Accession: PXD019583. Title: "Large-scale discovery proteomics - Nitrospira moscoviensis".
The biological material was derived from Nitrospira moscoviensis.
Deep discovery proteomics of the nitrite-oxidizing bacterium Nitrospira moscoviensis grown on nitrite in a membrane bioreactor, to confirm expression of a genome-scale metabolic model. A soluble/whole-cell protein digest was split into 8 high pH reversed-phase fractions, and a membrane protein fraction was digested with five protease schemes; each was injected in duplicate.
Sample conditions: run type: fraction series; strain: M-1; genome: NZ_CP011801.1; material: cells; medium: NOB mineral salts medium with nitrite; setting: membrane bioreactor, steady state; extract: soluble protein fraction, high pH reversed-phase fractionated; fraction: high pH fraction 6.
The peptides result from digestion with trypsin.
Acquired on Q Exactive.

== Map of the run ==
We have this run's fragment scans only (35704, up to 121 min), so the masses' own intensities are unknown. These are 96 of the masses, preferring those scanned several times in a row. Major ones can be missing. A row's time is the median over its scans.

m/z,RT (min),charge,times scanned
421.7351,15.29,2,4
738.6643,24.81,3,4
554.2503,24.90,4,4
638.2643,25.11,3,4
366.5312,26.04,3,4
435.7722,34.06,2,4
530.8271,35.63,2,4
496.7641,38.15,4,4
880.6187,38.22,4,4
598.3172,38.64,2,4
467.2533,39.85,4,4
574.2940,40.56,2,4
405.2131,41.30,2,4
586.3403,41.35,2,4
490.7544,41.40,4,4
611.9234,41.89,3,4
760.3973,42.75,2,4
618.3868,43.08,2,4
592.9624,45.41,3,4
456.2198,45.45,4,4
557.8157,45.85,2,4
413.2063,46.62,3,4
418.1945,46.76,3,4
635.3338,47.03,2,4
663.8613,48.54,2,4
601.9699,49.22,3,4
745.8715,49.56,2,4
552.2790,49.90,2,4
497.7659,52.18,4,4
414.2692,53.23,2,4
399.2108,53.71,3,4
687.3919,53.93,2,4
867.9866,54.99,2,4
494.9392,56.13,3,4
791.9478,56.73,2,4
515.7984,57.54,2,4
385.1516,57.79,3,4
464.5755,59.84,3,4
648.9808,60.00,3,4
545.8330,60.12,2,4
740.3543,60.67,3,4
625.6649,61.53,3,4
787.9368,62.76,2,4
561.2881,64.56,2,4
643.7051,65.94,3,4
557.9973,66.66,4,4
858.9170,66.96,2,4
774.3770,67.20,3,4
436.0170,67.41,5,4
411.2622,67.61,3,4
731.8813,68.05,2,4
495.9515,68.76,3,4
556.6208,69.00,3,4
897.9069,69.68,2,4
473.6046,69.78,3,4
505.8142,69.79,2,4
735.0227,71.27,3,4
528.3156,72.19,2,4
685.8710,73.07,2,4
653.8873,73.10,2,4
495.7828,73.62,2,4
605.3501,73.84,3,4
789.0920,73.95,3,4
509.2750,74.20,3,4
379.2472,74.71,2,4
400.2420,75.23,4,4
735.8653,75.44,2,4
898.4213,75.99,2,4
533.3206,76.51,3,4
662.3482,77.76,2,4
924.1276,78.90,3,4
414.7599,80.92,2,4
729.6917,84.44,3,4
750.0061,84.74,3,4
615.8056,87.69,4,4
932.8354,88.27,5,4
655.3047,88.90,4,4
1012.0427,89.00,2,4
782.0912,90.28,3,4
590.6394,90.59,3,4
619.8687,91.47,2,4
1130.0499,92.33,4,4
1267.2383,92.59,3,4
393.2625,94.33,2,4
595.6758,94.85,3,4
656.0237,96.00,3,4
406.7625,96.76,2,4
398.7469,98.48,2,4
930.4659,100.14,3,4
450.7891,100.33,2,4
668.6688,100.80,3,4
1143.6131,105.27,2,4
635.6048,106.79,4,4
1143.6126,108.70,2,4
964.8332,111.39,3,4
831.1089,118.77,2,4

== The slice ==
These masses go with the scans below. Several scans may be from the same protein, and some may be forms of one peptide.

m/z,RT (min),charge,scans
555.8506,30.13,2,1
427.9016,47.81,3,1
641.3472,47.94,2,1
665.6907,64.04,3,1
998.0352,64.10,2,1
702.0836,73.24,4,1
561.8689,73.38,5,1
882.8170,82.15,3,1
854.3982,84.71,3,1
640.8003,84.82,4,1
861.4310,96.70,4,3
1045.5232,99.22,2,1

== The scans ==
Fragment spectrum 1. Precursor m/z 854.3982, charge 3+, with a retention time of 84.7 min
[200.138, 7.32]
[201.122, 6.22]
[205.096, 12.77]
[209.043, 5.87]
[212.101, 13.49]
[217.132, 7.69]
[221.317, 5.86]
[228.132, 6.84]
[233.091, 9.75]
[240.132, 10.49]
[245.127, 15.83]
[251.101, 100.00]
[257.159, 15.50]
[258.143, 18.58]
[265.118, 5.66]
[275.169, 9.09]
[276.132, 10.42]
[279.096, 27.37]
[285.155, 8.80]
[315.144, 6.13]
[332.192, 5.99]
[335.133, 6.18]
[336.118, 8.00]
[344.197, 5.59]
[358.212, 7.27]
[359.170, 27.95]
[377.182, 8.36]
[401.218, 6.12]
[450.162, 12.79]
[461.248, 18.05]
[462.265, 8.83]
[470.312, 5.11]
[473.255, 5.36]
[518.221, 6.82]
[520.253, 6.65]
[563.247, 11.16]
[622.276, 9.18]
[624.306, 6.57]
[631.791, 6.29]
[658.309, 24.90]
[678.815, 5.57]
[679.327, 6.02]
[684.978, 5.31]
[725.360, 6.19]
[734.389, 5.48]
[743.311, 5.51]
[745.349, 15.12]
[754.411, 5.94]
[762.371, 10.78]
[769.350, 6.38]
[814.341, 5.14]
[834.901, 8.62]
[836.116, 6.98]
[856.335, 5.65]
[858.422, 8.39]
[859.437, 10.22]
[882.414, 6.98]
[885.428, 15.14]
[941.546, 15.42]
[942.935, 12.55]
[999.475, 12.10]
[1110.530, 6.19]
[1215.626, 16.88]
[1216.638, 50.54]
Marked peaks: 275.169: y2 | 461.248: y3 | 624.306: y4 | 725.360: y5 | 834.901: y13^2 | 885.428: y14^2 | 942.935: y15^2 | 999.475: y16^2 | 279.096: b2 | 336.118: b3 | 450.162: b4 | 563.247: b5 | 257.159: y2-18 | 258.143: y2-17 | 658.309: b6-18 | 251.101: a2 | 285.155: internal-GNL | 335.133: internal-YGN | 520.253: internal-DTFR
Putative peptide: DYGNLIDTFRPGHADYTYWQK picked at isotope +1
Certainty: 0.99

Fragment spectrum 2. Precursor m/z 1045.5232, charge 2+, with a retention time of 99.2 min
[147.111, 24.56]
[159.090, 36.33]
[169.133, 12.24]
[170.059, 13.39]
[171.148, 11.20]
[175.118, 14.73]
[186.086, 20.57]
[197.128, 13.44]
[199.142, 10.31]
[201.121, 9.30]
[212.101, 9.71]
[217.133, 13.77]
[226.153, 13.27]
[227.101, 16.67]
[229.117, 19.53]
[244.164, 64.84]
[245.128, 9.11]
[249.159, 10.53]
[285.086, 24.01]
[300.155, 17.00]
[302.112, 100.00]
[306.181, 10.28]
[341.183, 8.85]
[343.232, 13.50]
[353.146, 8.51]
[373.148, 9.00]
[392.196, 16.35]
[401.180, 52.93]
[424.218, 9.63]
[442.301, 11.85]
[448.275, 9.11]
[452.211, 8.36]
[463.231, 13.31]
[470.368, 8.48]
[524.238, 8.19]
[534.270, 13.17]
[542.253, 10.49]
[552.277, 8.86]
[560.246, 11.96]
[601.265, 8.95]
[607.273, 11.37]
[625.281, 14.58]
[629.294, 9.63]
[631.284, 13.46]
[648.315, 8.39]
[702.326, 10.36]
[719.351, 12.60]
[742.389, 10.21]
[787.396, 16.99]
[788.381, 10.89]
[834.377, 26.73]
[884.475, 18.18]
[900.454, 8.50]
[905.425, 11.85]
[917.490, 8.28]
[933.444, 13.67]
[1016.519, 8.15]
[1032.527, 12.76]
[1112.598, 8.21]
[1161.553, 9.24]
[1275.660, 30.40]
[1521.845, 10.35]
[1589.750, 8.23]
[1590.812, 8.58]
Marked peaks: 147.111: y1 | 244.164: y2 | 343.232: y3 | 442.301: y4 | 884.475: y9 | 1275.660: y12 | 302.112: b2 | 401.180: b3 | 629.294: b5 | 226.153: y2-18 | 300.155: internal-VEA | 392.196: internal-PFF | 463.231: internal-PFFA | 534.270: internal-PFFAA | 159.090: imm W
Putative peptide: WDVVEANPFFAANADVVPK picked at isotope +1
Certainty: 0.98

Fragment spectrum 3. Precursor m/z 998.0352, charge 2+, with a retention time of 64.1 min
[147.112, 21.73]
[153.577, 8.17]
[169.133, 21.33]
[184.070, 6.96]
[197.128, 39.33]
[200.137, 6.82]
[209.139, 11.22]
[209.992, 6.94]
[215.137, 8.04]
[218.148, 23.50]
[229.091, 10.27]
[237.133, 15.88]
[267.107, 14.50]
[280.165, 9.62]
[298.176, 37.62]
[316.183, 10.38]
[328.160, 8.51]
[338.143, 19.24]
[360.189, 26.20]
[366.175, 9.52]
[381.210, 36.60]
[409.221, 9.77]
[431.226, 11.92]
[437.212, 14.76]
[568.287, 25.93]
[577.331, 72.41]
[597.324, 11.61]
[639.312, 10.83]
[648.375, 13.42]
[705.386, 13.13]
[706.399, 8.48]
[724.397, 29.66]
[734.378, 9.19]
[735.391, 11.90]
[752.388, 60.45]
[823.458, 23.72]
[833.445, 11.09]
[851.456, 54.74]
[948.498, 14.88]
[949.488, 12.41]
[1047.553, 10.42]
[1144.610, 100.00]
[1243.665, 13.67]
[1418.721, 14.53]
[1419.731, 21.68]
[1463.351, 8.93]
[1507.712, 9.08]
Marked peaks: 147.112: y1 | 218.148: y2 | 381.210: y3 | 577.331: y5 | 705.386: y7 | 1047.553: y10 | 1144.610: y11 | 1243.665: y12 | 215.137: b2 | 316.183: b3 | 752.388: b7 | 851.456: b8 | 948.498: b9 | 1418.721: b14 | 200.137: y2-18 | 197.128: b2-18 | 298.176: b3-18 | 597.324: b6-18 | 734.378: b7-18 | 833.445: b8-18 | 724.397: a7 | 823.458: a8 | 209.139: internal-HV-28 | 237.133: internal-HV | 267.107: internal-EH | 338.143: internal-AEH | 360.189: internal-PVY | 366.175: internal-EHV | 431.226: internal-APVY | 437.212: internal-VAEH | 568.287: internal-PVGWGA | 1419.731: b14 isotope
Putative peptide: ITTVAEHVPVGWGAPVYAK
Certainty: 0.99

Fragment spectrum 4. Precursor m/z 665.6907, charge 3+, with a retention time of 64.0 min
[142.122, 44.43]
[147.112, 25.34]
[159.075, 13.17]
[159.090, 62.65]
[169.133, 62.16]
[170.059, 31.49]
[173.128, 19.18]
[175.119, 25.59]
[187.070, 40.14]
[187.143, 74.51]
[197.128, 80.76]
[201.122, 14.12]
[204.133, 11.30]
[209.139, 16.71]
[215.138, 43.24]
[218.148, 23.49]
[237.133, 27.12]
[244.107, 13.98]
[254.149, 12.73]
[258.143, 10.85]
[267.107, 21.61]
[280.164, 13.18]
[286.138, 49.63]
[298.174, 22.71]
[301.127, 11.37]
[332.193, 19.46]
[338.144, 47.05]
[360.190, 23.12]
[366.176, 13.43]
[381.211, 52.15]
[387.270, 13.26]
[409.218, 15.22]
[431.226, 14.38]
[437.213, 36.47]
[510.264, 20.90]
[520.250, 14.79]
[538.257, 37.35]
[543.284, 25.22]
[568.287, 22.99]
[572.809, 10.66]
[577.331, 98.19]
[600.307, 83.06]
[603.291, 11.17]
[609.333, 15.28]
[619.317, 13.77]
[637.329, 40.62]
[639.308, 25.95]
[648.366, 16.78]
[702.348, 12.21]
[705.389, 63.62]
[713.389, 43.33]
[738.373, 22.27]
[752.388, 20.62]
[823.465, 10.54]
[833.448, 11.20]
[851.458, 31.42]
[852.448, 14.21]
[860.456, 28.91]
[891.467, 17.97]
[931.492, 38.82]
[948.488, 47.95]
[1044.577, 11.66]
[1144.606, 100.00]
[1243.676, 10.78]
The same neutral mass as scan 3, in a different charge state and at about the same time. Shared peaks include scan 3's b8, y1, y2, y3, y5, y7, y11 and y12.
Marked peaks: 147.112: y1 | 218.148: y2 | 381.211: y3 | 577.331: y5 | 648.366: y6 | 705.389: y7 | 891.467: y8 | 948.488: y9 | 1144.606: y11 | 572.809: y11^2 | 1243.676: y12 | 215.138: b2 | 752.388: b7 | 851.458: b8 | 201.122: y2-17 | 197.128: b2-18 | 298.174: b3-18 | 833.448: b8-18 | 187.143: a2 | 823.465: a8 | 209.139: internal-HV-28 | 237.133: internal-HV | 244.107: internal-GW | 254.149: internal-PVG | 267.107: internal-EH | 301.127: internal-GWG | 338.144: internal-AEH | 360.190: internal-PVY | 366.176: internal-EHV | 431.226: internal-APVY | 437.213: internal-VAEH | 568.287: internal-PVGWGA | 159.090: imm W
Putative peptide: ITTVAEHVPVGWGAPVYAK
Certainty: 0.99

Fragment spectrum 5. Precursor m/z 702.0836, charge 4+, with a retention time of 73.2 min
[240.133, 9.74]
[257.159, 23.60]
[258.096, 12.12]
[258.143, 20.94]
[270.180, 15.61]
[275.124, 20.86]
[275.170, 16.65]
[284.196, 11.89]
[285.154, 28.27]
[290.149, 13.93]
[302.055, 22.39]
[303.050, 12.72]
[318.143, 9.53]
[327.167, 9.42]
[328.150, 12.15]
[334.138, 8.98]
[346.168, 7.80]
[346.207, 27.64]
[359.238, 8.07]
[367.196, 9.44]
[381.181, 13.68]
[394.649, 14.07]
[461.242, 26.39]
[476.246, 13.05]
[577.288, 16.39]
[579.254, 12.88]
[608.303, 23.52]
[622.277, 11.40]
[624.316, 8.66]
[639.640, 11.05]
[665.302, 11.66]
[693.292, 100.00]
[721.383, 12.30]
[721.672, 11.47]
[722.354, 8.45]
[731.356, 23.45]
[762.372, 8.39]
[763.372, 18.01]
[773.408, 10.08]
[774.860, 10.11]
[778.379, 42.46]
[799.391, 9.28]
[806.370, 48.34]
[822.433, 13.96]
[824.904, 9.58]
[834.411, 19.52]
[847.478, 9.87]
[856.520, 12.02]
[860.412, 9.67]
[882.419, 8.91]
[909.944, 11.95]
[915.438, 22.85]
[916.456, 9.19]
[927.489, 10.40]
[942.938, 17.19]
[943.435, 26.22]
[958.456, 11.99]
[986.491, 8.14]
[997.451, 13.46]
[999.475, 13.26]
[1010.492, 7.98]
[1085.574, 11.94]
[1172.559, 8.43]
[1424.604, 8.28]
Marked peaks: 275.170: y2 | 461.242: y3 | 624.316: y4 | 942.938: y15^2 | 999.475: y16^2 | 579.254: b5 | 693.292: b6 | 806.370: b7 | 577.288: b15^3 | 958.456: b17^2 | 257.159: y2-18 | 258.143: y2-17 | 665.302: a6 | 778.379: a7 | 285.154: internal-GNL | 943.435: y15^2 isotope
Putative peptide: SRDYGNLIDTFRPGHADYTYWQK picked at isotope +2
Certainty: 0.90

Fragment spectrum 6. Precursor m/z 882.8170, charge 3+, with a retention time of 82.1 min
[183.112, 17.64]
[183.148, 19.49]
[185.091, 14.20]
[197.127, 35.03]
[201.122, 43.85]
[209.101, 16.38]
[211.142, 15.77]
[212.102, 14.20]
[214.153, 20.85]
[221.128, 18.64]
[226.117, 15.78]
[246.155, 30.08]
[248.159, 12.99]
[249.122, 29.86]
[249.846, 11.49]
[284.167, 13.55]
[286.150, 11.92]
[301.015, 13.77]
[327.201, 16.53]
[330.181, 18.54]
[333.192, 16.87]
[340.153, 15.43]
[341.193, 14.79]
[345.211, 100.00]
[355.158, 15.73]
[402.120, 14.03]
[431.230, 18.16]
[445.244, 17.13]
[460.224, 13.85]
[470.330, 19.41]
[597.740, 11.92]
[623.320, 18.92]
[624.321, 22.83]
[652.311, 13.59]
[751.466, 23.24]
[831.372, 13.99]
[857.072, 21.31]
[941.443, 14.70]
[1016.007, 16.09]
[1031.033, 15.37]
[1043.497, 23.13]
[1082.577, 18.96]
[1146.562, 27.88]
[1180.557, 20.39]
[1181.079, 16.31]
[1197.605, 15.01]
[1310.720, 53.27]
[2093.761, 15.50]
Marked peaks: 248.159: y2 | 345.211: y3 | 751.466: y7 | 1310.720: y12 | 201.122: b2 | 327.201: y3-18 | 183.112: b2-18 | 330.181: b3-18 | 431.230: b4-18
Putative peptide: VTFTLTNTESIKPVYEAPLPVPTK picked at isotope +1
Certainty: 0.60
Alternative assignments: anything else (0.40)

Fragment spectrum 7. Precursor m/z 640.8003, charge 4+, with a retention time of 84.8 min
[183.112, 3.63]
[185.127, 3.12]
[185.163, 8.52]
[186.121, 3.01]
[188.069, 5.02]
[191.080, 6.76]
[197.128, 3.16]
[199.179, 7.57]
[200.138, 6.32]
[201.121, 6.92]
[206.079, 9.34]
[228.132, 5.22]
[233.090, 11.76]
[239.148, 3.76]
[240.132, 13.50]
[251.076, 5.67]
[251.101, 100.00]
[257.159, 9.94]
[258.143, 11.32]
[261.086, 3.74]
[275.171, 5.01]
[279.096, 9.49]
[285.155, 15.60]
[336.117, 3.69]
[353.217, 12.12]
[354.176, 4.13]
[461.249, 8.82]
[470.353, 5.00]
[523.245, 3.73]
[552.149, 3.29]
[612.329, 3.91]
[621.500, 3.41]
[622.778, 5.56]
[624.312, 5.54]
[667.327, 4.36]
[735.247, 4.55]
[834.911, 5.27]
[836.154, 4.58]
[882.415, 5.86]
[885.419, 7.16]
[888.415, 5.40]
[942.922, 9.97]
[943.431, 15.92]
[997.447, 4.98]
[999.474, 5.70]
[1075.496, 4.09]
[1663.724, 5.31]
Marked peaks: 275.171: y2 | 461.249: y3 | 624.312: y4 | 888.415: y6 | 885.419: y14^2 | 999.474: y16^2 | 279.096: b2 | 336.117: b3 | 257.159: y2-18 | 258.143: y2-17 | 354.176: y5-18^2 | 261.086: b2-18 | 251.101: a2 | 200.138: internal-NL-28 | 228.132: internal-NL | 285.155: internal-GNL
Putative peptide: DYGNLIDTFRPGHADYTYWQK
Certainty: 0.99

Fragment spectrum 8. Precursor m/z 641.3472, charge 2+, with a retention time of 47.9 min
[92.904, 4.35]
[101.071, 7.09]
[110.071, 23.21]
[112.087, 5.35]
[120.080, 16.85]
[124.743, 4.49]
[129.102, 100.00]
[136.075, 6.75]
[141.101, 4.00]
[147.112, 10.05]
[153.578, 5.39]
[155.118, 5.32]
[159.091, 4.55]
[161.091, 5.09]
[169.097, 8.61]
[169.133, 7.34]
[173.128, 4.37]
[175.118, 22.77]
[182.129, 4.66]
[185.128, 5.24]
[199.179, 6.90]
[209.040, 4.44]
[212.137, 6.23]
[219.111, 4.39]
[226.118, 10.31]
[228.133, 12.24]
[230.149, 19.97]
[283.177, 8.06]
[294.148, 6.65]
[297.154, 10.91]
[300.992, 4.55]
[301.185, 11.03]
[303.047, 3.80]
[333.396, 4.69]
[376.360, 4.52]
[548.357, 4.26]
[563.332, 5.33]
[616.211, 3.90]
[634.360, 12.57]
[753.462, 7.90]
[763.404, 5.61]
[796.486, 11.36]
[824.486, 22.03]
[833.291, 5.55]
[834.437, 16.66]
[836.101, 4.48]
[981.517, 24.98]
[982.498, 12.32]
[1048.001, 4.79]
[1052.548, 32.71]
Marked peaks: 175.118: y1 | 563.332: y4 | 634.360: y5 | 763.404: y6 | 834.437: y7 | 981.517: y8 | 1052.548: y9 | 230.149: b2 | 301.185: b3 | 212.137: b2-18 | 283.177: b3-18 | 101.071: imm Q | 112.087: imm R-17 | 120.080: imm F
Putative peptide: TKAFAEAFLQR
Certainty: 0.99

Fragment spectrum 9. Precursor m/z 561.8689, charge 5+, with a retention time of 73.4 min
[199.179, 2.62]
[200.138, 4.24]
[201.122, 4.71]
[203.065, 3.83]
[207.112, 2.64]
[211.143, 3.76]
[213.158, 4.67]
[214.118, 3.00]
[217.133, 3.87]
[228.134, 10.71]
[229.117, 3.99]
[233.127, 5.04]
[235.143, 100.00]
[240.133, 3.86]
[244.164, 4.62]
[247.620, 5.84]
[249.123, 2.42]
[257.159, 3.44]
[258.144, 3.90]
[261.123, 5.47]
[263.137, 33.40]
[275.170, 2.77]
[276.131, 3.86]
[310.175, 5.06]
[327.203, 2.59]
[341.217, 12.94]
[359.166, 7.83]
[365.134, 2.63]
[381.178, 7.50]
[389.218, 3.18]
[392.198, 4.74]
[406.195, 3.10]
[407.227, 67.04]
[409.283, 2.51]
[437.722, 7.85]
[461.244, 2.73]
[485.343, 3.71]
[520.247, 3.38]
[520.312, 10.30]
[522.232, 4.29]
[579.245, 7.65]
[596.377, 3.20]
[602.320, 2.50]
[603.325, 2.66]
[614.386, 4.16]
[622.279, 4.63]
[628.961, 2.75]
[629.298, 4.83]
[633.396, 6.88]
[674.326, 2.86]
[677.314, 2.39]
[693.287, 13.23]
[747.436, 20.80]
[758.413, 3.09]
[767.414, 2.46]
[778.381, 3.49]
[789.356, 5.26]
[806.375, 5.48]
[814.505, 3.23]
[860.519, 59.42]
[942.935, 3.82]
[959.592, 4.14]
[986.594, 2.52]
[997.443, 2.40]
Marked peaks: 275.170: y2 | 461.244: y3 | 942.935: y15^2 | 628.961: y15^3 | 359.166: b3 | 522.232: b4 | 579.245: b5 | 693.287: b6 | 806.375: b7 | 257.159: y2-18 | 258.144: y2-17 | 789.356: b7-17 | 778.381: a7 | 629.298: y15^3 isotope
Putative peptide: SRDYGNLIDTFRPGHADYTYWQK picked at isotope +2
Certainty: 0.90

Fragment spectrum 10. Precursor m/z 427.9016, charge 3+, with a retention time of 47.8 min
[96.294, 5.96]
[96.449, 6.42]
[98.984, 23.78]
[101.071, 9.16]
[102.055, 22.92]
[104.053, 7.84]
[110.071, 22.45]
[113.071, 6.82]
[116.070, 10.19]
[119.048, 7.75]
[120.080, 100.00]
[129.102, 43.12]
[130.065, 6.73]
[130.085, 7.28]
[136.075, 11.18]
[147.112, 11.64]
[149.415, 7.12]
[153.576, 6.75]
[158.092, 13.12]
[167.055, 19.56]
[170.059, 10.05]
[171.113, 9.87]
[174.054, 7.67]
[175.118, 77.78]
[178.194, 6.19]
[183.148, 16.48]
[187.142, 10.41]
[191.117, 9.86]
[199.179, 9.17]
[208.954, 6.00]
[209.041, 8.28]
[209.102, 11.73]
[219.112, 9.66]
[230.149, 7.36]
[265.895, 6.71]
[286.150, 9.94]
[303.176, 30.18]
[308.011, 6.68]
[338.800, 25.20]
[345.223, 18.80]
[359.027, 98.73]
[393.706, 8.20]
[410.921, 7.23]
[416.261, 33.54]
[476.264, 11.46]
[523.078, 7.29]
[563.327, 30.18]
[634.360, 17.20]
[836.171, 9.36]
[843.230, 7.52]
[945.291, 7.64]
Same neutral mass as scan 8, in a different charge state and at about the same time. Shared peaks include that scan's b2, y1, y4 and y5.
Marked peaks: 175.118: y1 | 303.176: y2 | 416.261: y3 | 563.327: y4 | 634.360: y5 | 230.149: b2 | 158.092: y1-17 | 286.150: y2-17 | 101.071: imm Q | 102.055: imm E | 120.080: imm F
Putative peptide: TKAFAEAFLQR
Certainty: 0.99

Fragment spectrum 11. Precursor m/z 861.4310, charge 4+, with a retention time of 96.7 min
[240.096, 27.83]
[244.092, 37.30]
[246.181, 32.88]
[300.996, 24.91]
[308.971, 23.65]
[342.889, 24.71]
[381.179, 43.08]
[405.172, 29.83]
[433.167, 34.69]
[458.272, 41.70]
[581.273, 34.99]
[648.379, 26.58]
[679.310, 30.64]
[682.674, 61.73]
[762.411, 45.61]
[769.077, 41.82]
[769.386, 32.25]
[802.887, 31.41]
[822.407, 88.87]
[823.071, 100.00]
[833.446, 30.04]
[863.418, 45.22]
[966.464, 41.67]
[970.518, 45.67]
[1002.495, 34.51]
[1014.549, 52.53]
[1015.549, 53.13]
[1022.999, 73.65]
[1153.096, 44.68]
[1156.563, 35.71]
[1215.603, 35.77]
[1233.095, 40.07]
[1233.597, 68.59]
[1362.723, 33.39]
Marked peaks: 246.181: y2 | 762.411: y7 | 833.446: y8 | 970.518: y9 | 1233.095: y23^2 | 822.407: y23^3 | 679.310: b6 | 863.418: b8 | 381.179: internal-PPGE | 433.167: internal-PDGY | 1233.597: y23^2 isotope
Putative peptide: FPDGYVLALPPGEQAMGEKIDELHAAGWTTVK picked at isotope +2
Certainty: 0.50
Alternative assignments: FPDGYVLALPPGEQ(deam)AMGEKIDELHAAGWTTVK picked at isotope +1 (0.05); anything else (0.45)

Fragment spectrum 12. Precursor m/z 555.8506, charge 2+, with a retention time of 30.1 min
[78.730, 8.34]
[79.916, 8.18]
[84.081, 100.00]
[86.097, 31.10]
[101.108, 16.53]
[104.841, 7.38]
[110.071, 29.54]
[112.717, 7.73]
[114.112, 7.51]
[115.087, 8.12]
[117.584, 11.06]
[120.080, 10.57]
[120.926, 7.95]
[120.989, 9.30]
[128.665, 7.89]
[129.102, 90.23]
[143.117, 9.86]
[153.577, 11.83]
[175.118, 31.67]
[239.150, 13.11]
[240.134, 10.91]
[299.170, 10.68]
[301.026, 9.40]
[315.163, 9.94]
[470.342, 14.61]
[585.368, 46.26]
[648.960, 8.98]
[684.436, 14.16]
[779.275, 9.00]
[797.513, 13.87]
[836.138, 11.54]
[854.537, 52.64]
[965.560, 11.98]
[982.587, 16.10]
Marked peaks: 175.118: y1 | 585.368: y5 | 684.436: y6 | 797.513: y7 | 854.537: y8 | 982.587: y9 | 965.560: y9-17 | 239.150: b2-18 | 240.134: b2-17 | 101.108: a1 | 299.170: internal-QGI | 84.081: imm K-17 | 86.097: imm L/I
Putative peptide: KQGIVPITVR
Certainty: 0.99

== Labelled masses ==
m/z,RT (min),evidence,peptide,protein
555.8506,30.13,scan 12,KQGIVPITVR,Uncharacterized protein (A0A0K2GAB3)
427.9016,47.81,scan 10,TKAFAEAFLQR,Uncharacterized protein (A0A0K2GAB3)
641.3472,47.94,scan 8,TKAFAEAFLQR,Uncharacterized protein (A0A0K2GAB3)
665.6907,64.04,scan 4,ITTVAEHVPVGWGAPVYAK,aroC
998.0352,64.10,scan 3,ITTVAEHVPVGWGAPVYAK,aroC
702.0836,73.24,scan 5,SRDYGNLIDTFRPGHADYTYWQK picked at isotope +2,aroC
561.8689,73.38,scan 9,SRDYGNLIDTFRPGHADYTYWQK picked at isotope +2,aroC
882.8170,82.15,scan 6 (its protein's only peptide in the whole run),VTFTLTNTESIKPVYEAPLPVPTK picked at isotope +1 (uncertain),"DUF928 domain-containing protein (A0A0K2GEA5), if the peptide is right (rests on one peptide)"
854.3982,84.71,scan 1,DYGNLIDTFRPGHADYTYWQK picked at isotope +1,aroC
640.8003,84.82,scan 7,DYGNLIDTFRPGHADYTYWQK,aroC
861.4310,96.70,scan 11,FPDGYVLALPPGEQAMGEKIDELHAAGWTTVK picked at isotope +2 (uncertain),"Uncharacterized protein (A0A0K2GAB3), if the peptide is right"
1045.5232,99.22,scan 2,WDVVEANPFFAANADVVPK picked at isotope +1,aroC

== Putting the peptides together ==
- Scans 1, 2, 3, 4, 5, 7 and 9: 4 peptides of Chorismate synthase (aroC, A0A0K2GA01). These scans cover residues 92-114, 170-188 and 207-225 of its 386 residues.
- Scans 8, 10 and 12: 2 peptides of Uncharacterized protein (NITMOv2_1458, A0A0K2GAB3). These scans cover residues 96-105 and 244-254 of its 287 residues. Scan 11 may belong here too.